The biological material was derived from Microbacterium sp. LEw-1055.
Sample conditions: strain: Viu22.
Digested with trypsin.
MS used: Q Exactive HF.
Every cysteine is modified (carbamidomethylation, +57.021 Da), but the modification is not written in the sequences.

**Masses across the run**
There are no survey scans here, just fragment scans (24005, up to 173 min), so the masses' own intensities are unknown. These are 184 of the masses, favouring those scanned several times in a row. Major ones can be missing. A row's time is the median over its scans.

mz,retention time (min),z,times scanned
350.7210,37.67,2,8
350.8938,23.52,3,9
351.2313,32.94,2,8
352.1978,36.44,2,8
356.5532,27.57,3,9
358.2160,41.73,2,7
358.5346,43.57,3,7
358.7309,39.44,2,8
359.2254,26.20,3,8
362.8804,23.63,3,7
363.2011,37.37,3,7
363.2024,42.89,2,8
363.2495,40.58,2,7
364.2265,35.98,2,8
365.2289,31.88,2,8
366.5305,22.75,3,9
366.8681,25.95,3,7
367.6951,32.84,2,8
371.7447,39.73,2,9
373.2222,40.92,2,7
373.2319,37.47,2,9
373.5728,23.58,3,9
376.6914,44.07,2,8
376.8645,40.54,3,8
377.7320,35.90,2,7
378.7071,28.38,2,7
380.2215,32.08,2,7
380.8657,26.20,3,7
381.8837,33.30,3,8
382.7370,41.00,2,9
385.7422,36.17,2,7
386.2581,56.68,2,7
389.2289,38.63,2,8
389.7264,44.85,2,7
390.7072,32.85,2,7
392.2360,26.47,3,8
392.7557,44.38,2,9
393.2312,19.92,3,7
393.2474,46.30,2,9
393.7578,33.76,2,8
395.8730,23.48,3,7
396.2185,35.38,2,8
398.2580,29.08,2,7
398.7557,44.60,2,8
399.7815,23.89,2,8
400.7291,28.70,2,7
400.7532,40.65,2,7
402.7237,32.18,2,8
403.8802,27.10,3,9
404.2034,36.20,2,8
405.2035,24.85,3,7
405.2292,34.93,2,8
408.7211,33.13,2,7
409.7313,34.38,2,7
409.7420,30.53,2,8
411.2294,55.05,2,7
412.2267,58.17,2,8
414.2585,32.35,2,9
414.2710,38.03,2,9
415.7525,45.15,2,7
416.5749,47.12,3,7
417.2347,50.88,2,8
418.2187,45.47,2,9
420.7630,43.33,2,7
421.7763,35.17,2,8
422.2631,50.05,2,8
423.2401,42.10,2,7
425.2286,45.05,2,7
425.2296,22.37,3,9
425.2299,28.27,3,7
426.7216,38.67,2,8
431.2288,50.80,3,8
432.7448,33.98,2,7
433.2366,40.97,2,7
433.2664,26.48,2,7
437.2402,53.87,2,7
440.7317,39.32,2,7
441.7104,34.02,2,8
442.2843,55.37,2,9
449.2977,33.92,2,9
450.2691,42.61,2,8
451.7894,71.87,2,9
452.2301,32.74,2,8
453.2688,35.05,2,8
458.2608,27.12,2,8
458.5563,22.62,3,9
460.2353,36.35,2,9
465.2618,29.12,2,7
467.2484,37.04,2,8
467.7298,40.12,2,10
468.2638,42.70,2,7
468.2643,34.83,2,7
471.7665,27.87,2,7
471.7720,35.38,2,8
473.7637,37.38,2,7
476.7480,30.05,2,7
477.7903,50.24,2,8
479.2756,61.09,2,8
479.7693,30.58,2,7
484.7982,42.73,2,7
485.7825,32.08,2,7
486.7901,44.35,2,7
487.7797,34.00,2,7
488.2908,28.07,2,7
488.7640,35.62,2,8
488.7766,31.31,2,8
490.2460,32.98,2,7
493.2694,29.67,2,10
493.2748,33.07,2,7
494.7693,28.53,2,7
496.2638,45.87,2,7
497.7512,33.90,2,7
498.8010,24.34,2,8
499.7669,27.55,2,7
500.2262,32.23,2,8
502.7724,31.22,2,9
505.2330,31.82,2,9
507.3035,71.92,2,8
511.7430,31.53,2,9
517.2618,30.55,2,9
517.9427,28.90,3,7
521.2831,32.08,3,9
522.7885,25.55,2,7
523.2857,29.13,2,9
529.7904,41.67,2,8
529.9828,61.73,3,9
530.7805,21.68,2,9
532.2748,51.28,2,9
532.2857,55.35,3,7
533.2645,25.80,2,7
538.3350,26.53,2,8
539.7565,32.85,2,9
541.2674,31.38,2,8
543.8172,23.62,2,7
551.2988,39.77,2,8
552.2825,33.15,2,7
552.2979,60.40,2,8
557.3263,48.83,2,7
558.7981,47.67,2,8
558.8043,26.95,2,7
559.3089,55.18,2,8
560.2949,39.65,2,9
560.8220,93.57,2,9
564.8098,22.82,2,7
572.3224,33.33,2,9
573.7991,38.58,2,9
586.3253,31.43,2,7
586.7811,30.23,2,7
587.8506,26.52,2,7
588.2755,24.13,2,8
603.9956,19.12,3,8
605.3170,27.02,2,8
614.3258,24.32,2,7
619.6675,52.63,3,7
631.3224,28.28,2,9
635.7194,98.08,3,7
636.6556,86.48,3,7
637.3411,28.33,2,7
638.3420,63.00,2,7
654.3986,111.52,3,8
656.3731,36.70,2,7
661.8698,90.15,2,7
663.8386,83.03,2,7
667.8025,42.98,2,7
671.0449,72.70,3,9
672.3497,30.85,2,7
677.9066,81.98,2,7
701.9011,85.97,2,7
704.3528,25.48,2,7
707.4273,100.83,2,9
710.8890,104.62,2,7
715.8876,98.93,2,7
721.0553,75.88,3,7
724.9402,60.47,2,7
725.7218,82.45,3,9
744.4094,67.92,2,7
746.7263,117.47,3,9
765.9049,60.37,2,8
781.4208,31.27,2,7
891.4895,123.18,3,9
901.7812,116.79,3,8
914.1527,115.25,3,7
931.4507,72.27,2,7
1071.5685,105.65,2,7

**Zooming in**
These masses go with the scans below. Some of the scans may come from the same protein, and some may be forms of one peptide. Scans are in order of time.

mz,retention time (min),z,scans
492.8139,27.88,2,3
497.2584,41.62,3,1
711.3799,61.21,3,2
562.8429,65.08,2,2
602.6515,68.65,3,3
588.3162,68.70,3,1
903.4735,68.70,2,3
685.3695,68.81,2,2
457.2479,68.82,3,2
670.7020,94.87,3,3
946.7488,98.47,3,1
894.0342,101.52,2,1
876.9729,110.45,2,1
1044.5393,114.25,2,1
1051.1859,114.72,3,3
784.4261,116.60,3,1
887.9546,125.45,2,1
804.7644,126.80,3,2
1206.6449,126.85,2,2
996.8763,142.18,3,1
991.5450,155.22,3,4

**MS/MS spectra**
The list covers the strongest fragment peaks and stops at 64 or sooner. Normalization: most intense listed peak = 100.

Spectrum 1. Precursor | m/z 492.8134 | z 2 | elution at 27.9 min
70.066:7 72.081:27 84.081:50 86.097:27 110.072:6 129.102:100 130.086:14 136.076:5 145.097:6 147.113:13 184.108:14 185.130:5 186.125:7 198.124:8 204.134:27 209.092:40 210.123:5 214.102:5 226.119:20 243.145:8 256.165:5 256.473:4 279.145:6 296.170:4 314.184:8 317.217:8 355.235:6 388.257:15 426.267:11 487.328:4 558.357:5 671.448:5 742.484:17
Match: NKALAVALGK
Reliability: 0.99
Could also be: none found
Ions assigned:
* 72.081 = imm V
* 84.081 = imm K-NH3
* 86.097 = imm L/I
* 129.102 = y_1-H2O
* 130.086 = y_1-NH3
* 147.113 = y_1
* 185.130 = int AL
* 186.125 = y_2-H2O
* 204.134 = y_2
* 226.119 = b_2-NH3
* 243.145 = b_2
* 256.165 = int ALA
* 296.170 = b_3-H2O
* 314.184 = b_3
* 317.217 = y_3
* 355.235 = int ALAV
* 388.257 = y_4
* 487.328 = y_5
* 558.357 = y_6
* 671.448 = y_7
* 742.484 = y_8

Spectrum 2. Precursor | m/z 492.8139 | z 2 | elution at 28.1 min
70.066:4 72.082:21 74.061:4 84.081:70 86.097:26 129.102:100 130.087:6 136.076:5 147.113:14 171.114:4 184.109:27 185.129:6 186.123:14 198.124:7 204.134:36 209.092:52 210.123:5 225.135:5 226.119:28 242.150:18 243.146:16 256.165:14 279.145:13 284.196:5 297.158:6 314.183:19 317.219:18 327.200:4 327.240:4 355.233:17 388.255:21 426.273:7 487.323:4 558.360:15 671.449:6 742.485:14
The same precursor as scan 1 and at about the same time. Recurring here: that scan's y_1, y_2, y_3, y_4, y_5, y_6, y_7 and y_8.
Match: NKALAVALGK
Reliability: 0.99
Could also be: none found
Ions assigned:
* 72.082 = imm V
* 84.081 = imm K-NH3
* 86.097 = imm L/I
* 129.102 = y_1-H2O
* 130.087 = y_1-NH3
* 147.113 = y_1
* 171.114 = int AV
* 185.129 = int AL
* 186.123 = y_2-H2O
* 204.134 = y_2
* 225.135 = b_2-H2O
* 226.119 = b_2-NH3
* 242.150 = int AVA
* 243.146 = b_2
* 256.165 = int ALA
* 284.196 = int LAV
* 297.158 = b_3-NH3
* 314.183 = b_3
* 317.219 = y_3
* 355.233 = int ALAV
* 388.255 = y_4
* 487.323 = y_5
* 558.360 = y_6
* 671.449 = y_7
* 742.485 = y_8

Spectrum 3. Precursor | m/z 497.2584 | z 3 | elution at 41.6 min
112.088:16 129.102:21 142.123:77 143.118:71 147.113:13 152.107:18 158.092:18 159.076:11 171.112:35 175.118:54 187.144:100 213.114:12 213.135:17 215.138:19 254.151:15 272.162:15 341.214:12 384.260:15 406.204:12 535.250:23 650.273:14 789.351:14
Match: ITGIADIRDESSGR
Reliability: 0.90
Could also be: none found
Ions assigned:
* 112.088 = imm R-NH3
* 143.118 = int GI-CO
* 158.092 = y_1-NH3
* 159.076 = int TG
* 171.112 = int GI
* 175.118 = y_1
* 187.144 = a_2
* 215.138 = b_2
* 254.151 = b_3-H2O
* 272.162 = b_3
* 406.204 = y_4
* 535.250 = y_5
* 650.273 = y_6
* 789.351 = y_7-NH3

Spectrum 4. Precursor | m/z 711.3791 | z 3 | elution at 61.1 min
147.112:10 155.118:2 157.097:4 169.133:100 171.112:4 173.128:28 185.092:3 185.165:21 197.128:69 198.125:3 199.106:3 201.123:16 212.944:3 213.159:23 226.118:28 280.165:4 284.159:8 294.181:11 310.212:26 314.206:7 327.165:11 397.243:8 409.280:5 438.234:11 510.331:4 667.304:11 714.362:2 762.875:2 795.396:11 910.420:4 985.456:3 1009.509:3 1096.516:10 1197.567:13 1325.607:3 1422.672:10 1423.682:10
Match: LSPVLVTPQTSVDKGGDGSFK
Reliability: 0.99
Could also be: none found
Ions assigned:
* 147.112 = y_1
* 173.128 = a_2
* 201.123 = b_2
* 280.165 = b_3-H2O
* 284.159 = int SPV
* 294.181 = y_2
* 310.212 = int PVL
* 314.206 = int LVT
* 327.165 = int TPQ
* 397.243 = b_4
* 409.280 = int PVLV
* 438.234 = y_4
* 510.331 = b_5
* 667.304 = y_7
* 795.396 = y_8
* 910.420 = y_9
* 1009.509 = y_10
* 1096.516 = y_11
* 1197.567 = y_12
* 1325.607 = y_13
* 1422.672 = y_14
* 1423.682 = y_14 13C

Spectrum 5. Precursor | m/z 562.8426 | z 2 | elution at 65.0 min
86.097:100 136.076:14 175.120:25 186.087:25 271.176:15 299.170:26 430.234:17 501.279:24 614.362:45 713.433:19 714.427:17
Match: GGALLVIAPTGR
Reliability: 0.99
Could also be: none found
Ions assigned:
* 86.097 = imm L/I
* 175.120 = y_1
* 186.087 = b_3
* 271.176 = a_4
* 299.170 = b_4
* 430.234 = y_4
* 501.279 = y_5
* 614.362 = y_6
* 713.433 = y_7

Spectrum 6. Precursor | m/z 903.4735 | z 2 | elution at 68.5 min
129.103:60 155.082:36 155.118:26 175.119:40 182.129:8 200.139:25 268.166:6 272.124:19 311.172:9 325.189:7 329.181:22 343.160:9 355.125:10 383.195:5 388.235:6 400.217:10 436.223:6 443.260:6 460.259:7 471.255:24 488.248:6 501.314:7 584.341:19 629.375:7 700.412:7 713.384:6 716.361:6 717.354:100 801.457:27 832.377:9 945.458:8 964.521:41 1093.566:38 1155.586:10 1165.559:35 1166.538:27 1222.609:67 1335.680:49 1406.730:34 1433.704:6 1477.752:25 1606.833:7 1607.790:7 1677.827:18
Match: KAEAALEEYTAQLAAAR
Reliability: 0.99
Could also be: none found
Ions assigned:
* 175.119 = y_1
* 182.129 = b_2-H2O
* 200.139 = b_2
* 272.124 = int AEA
* 311.172 = b_3-H2O
* 329.181 = b_3
* 343.160 = int AEAA
* 383.195 = b_4-NH3
* 388.235 = y_4
* 400.217 = b_4
* 443.260 = a_5
* 471.255 = b_5
* 501.314 = y_5
* 584.341 = b_6
* 629.375 = y_6
* 700.412 = y_7
* 713.384 = b_7
* 801.457 = y_8
* 964.521 = y_9
* 1093.566 = y_10
* 1222.609 = y_11
* 1335.680 = y_12
* 1406.730 = y_13
* 1477.752 = y_14
* 1606.833 = y_15
* 1677.827 = y_16

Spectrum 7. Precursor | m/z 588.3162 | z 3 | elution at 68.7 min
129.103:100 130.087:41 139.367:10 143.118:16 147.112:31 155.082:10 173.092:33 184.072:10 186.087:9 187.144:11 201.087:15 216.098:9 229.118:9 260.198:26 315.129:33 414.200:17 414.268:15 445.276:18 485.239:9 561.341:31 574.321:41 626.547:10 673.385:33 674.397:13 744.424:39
Match: KTALFNSGAEAVENAIK
Reliability: 0.99
Could also be: none found
Ions assigned:
* 129.103 = y_1-H2O
* 130.087 = y_1-NH3
* 147.112 = y_1
* 155.082 = int TA-H2O
* 173.092 = int TA
* 186.087 = int NA
* 201.087 = int AE
* 216.098 = int SGA
* 229.118 = int VE
* 260.198 = y_2
* 315.129 = int ENA
* 414.200 = int AVEN
* 414.268 = b_4
* 445.276 = y_4
* 561.341 = b_5
* 574.321 = y_5
* 673.385 = y_6
* 744.424 = y_7

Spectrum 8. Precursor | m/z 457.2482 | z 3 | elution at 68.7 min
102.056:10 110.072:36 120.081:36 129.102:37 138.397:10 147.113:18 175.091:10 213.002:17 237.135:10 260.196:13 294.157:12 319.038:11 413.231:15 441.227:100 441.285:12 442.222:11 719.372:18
Match: HVGFPIAMEGALK
Reliability: 0.99
Could also be: none found
Ions assigned:
* 102.056 = imm E
* 110.072 = imm H
* 120.081 = imm F
* 129.102 = y_1-H2O
* 147.113 = y_1
* 237.135 = b_2
* 260.196 = y_2
* 294.157 = b_3
* 413.231 = a_4
* 441.227 = b_4
* 719.372 = y_7

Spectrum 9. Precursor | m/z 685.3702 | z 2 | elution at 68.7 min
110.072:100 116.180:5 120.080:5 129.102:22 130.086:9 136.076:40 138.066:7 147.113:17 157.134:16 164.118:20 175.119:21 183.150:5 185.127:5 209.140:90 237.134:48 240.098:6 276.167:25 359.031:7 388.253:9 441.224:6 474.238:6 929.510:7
The same neutral mass as scan 8, in a different charge state and at about the same time. The peaks in common include scan 8's b_2, b_4 and y_1.
Match: HVGFPIAMEGALK
Reliability: 0.90
Could also be: none found
Ions assigned:
* 110.072 = imm H
* 120.080 = imm F
* 129.102 = y_1-H2O
* 130.086 = y_1-NH3
* 147.113 = y_1
* 157.134 = int IA-CO
* 185.127 = int IA
* 209.140 = a_2
* 237.134 = b_2
* 388.253 = y_4
* 441.224 = b_4
* 929.510 = y_9

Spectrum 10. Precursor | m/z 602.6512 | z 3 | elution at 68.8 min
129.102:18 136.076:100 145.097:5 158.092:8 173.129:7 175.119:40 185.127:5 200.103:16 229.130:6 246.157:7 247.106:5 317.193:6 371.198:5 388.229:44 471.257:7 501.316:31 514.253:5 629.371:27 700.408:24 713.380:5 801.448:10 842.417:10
Same neutral mass as scan 6, in a different charge state and at about the same time. Shared peaks include that scan's b_5, b_7, y_1, y_4, y_5, y_6, y_7 and y_8.
Match: KAEAALEEYTAQLAAAR
Reliability: 0.99
Could also be: none found
Ions assigned:
* 136.076 = imm Y
* 158.092 = y_1-NH3
* 175.119 = y_1
* 185.127 = int AL
* 200.103 = int AQ
* 229.130 = y_2-NH3
* 246.157 = y_2
* 317.193 = y_3
* 371.198 = y_4-NH3
* 388.229 = y_4
* 471.257 = b_5
* 501.316 = y_5
* 629.371 = y_6
* 700.408 = y_7
* 713.380 = b_7
* 801.448 = y_8
* 842.417 = b_8

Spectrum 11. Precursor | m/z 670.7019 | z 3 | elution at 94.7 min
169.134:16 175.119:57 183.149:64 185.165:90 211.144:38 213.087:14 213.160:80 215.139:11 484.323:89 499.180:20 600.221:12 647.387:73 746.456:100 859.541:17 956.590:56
Match: VILTPDNGDEPIVYPVLR
Reliability: 0.90
Could also be: none found
Ions assigned:
* 175.119 = y_1
* 183.149 = int PI-CO
* 185.165 = a_2
* 211.144 = int PI
* 213.087 = int PD
* 213.160 = b_2
* 215.139 = int LT
* 484.323 = y_4
* 499.180 = int PDNGD
* 647.387 = y_5
* 746.456 = y_6
* 859.541 = y_7
* 956.590 = y_8

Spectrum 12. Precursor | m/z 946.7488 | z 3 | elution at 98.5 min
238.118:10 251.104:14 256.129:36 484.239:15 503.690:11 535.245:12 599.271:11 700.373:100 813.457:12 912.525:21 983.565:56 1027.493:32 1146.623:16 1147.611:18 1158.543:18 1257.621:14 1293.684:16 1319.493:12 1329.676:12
Match: ELGELRDVDMVVYDEDFDYDDASK
Reliability: 0.60
Could also be: anything else (0.40)
Ions assigned:
* 535.245 = y_5
* 1027.493 = b_9
* 1158.543 = b_10
* 1257.621 = b_11
* 1319.493 = y_11

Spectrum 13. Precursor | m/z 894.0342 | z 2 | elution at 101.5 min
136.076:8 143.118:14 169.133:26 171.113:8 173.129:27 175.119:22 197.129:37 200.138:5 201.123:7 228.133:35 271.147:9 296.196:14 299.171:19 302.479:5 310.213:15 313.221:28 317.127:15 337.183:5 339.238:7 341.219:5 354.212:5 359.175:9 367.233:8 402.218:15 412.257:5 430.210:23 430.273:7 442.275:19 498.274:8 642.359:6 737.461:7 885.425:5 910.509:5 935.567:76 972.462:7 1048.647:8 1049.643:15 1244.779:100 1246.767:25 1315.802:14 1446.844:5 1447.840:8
Match: LGGIMAPVLPTPVVPVAR
Reliability: 0.99
Could also be: none found
Ions assigned:
* 143.118 = a_2
* 169.133 = int PV-CO
* 171.113 = b_2
* 175.119 = y_1
* 197.129 = int PV
* 200.138 = a_3
* 228.133 = b_3
* 296.196 = int PVV
* 310.213 = int PVL
* 313.221 = a_4
* 341.219 = b_4
* 359.175 = int GGIM
* 367.233 = int VPVA
* 442.275 = y_4
* 737.461 = y_7
* 935.567 = y_9
* 1048.647 = y_10
* 1244.779 = y_12
* 1315.802 = y_13
* 1446.844 = y_14
* 1447.840 = y_14 13C

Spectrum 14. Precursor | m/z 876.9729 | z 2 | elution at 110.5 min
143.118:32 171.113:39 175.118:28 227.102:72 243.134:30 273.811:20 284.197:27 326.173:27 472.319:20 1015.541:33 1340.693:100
Match: GLLEPEVELDADALLR
Reliability: 0.90
Could also be: none found
Ions assigned:
* 143.118 = a_2
* 171.113 = b_2
* 175.118 = y_1
* 227.102 = int EP
* 243.134 = int LE
* 284.197 = b_3
* 472.319 = y_4
* 1015.541 = y_9
* 1340.693 = y_12

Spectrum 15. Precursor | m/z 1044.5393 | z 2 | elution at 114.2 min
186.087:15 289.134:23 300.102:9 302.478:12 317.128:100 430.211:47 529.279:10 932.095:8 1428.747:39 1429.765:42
Match: NAMIVMPSADLDLAASDLIK
Reliability: 0.90
Could also be: none found
Ions assigned:
* 186.087 = b_2
* 289.134 = a_3
* 300.102 = b_3-NH3
* 317.128 = b_3
* 430.211 = b_4
* 529.279 = b_5
* 1428.747 = y_14

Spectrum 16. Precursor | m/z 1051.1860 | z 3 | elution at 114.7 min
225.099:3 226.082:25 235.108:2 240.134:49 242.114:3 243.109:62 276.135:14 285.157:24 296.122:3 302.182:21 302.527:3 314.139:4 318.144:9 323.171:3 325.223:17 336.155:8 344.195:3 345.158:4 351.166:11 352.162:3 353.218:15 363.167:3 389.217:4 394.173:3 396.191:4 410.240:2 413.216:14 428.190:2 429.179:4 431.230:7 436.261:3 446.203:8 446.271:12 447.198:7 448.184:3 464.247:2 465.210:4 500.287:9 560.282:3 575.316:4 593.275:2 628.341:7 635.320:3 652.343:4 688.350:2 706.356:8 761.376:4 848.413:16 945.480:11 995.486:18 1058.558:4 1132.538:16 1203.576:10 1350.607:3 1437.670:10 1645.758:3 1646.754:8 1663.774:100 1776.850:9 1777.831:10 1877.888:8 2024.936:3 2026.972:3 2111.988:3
Match: AVNQPAAIFQSFTIPESFAHFSGEEGTLR
Reliability: 0.99
Could also be: none found
Ions assigned:
* 235.108 = int SF
* 240.134 = int PAA
* 243.109 = int NQ
* 276.135 = int FQ
* 285.157 = b_3
* 318.144 = int SFT-H2O
* 336.155 = int SFT
* 345.158 = int FQS-H2O
* 353.218 = int PAAI
* 363.167 = int FQS
* 389.217 = int IFQ
* 396.191 = b_4-NH3
* 413.216 = b_4
* 446.271 = y_4
* 500.287 = int PAAIF
* 575.316 = y_5
* 593.275 = y_11-H2O++
* 628.341 = int PAAIFQ
* 635.320 = b_7-NH3
* 652.343 = b_7
* 761.376 = y_7
* 848.413 = y_8
* 995.486 = y_9
* 1132.538 = y_10
* 1203.576 = y_11
* 1437.670 = y_13
* 1645.758 = y_15-H2O
* 1646.754 = y_15-NH3
* 1663.774 = y_15
* 1776.850 = y_16
* 1877.888 = y_17
* 2024.936 = y_18
* 2111.988 = y_19

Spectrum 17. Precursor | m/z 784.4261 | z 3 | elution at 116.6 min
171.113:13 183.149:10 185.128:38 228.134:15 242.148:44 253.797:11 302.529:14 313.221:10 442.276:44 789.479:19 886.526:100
Match: LAGVADMGFDVLYLPPIHPIGR
Reliability: 0.60
Could also be: anything else (0.40)
Ions assigned:
* 171.113 = int VA
* 185.128 = b_2
* 228.134 = int AGV
* 242.148 = b_3
* 442.276 = y_4
* 789.479 = y_7
* 886.526 = y_8

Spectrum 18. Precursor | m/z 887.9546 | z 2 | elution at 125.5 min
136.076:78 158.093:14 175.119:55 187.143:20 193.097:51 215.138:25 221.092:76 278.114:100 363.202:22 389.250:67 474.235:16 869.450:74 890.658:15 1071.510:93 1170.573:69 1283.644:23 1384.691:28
Match: GYGLTLVSDAFFDTLR
Reliability: 0.99
Could also be: none found
Ions assigned:
* 136.076 = imm Y
* 158.093 = y_1-NH3
* 175.119 = y_1
* 187.143 = int LT-CO
* 193.097 = a_2
* 215.138 = int LT
* 221.092 = b_2
* 278.114 = b_3
* 389.250 = y_3
* 474.235 = b_5-H2O
* 869.450 = y_7
* 1071.510 = y_9
* 1170.573 = y_10

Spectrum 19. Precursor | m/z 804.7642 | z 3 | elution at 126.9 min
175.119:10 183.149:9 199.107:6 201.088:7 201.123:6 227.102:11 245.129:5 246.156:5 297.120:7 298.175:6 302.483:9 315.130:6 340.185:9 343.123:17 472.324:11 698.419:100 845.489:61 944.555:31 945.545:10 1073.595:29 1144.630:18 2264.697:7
Match: ESGSPLSVGLVGNAAEVFPELLAR
Reliability: 0.90
Could also be: none found
Ions assigned:
* 175.119 = y_1
* 199.107 = int PE-CO
* 201.088 = int AE
* 201.123 = int LS
* 227.102 = int PE
* 245.129 = int FP
* 246.156 = y_2
* 298.175 = int SPL
* 340.185 = int PEL
* 343.123 = b_4-H2O
* 472.324 = y_4
* 698.419 = y_6
* 845.489 = y_7
* 944.555 = y_8
* 1073.595 = y_9
* 1144.630 = y_10

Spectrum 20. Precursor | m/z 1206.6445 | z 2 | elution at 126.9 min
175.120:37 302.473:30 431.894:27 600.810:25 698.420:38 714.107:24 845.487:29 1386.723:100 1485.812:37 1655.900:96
The same neutral mass as scan 19, in a different charge state and at about the same time. Recurring here: scan 19's y_1, y_6 and y_7.
Match: ESGSPLSVGLVGNAAEVFPELLAR
Reliability: 0.90
Could also be: none found
Ions assigned:
* 175.120 = y_1
* 698.420 = y_6
* 845.487 = y_7
* 1386.723 = y_13
* 1485.812 = y_14
* 1655.900 = y_16

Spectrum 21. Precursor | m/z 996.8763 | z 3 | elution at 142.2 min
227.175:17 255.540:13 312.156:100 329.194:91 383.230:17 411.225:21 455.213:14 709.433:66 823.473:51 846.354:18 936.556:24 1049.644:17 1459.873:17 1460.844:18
Match: ILPIEDM(+15.99)PFLADGTPVDVILNPLGIPGR
Reliability: 0.90
Could also be: none found
Ions assigned:
* 227.175 = b_2
* 312.156 = int PVD
* 329.194 = y_3
* 411.225 = int PVDV
* 455.213 = int PIED
* 709.433 = y_7
* 823.473 = y_8
* 936.556 = y_9
* 1049.644 = y_10
* 1459.873 = y_14

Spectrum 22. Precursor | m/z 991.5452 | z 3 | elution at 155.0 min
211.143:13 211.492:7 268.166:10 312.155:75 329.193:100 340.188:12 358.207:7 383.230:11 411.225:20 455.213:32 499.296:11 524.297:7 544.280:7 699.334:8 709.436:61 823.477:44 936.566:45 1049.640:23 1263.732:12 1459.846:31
Relative to scan 21, this peptide measures about 15.99 Da lighter. Recurring here: that scan's y_3, y_7, y_8, y_9, y_10 and y_14.
Match: ILPIEDMPFLADGTPVDVILNPLGIPGR
Reliability: 0.90
Could also be: none found
Ions assigned:
* 211.143 = int LP
* 268.166 = int PLG
* 312.155 = int PVD
* 329.193 = y_3
* 340.188 = int PIE
* 411.225 = int PVDV
* 455.213 = int PIED
* 499.296 = y_5
* 709.436 = y_7
* 823.477 = y_8
* 936.566 = y_9
* 1049.640 = y_10
* 1263.732 = y_12
* 1459.846 = y_14

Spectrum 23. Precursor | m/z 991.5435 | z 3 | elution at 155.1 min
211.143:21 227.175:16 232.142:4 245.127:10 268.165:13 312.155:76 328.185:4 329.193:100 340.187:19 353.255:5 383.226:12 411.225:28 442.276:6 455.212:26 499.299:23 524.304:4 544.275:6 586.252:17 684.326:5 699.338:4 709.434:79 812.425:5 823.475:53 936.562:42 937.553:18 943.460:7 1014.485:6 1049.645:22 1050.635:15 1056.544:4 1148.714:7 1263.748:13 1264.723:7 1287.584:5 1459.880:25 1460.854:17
Same precursor as scan 22 and at about the same time. The peaks in common include that scan's y_3, y_5, y_7, y_8, y_9, y_10 and y_12.
Match: ILPIEDMPFLADGTPVDVILNPLGIPGR
Reliability: 0.99
Could also be: none found
Ions assigned:
* 211.143 = int LP
* 227.175 = b_2
* 232.142 = y_2
* 245.127 = int PF
* 268.165 = int PLG
* 312.155 = int PVD
* 328.185 = int DVI
* 329.193 = y_3
* 340.187 = int PIE
* 411.225 = int PVDV
* 442.276 = y_4
* 455.212 = int PIED
* 499.299 = y_5
* 524.304 = int PVDVI
* 544.275 = int PFLAD
* 586.252 = int PIEDM
* 709.434 = y_7
* 812.425 = b_7
* 823.475 = y_8
* 936.562 = y_9
* 1049.645 = y_10
* 1056.544 = b_9
* 1148.714 = y_11
* 1263.748 = y_12

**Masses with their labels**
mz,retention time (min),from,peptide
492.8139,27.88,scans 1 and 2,NKALAVALGK
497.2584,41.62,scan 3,ITGIADIRDESSGR
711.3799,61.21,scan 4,LSPVLVTPQTSVDKGGDGSFK
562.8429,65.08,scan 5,GGALLVIAPTGR
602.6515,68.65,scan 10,KAEAALEEYTAQLAAAR
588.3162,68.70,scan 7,KTALFNSGAEAVENAIK
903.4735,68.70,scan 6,KAEAALEEYTAQLAAAR
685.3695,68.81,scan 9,HVGFPIAMEGALK
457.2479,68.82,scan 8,HVGFPIAMEGALK
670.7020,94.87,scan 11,VILTPDNGDEPIVYPVLR
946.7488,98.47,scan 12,ELGELRDVDMVVYDEDFDYDDASK (uncertain)
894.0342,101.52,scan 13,LGGIMAPVLPTPVVPVAR
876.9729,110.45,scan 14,GLLEPEVELDADALLR
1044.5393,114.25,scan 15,NAMIVMPSADLDLAASDLIK
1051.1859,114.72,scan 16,AVNQPAAIFQSFTIPESFAHFSGEEGTLR
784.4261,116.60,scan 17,LAGVADMGFDVLYLPPIHPIGR (uncertain)
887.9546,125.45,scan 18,GYGLTLVSDAFFDTLR
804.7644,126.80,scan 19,ESGSPLSVGLVGNAAEVFPELLAR
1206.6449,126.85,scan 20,ESGSPLSVGLVGNAAEVFPELLAR
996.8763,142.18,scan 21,ILPIEDM(+15.99)PFLADGTPVDVILNPLGIPGR
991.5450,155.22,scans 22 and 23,ILPIEDMPFLADGTPVDVILNPLGIPGR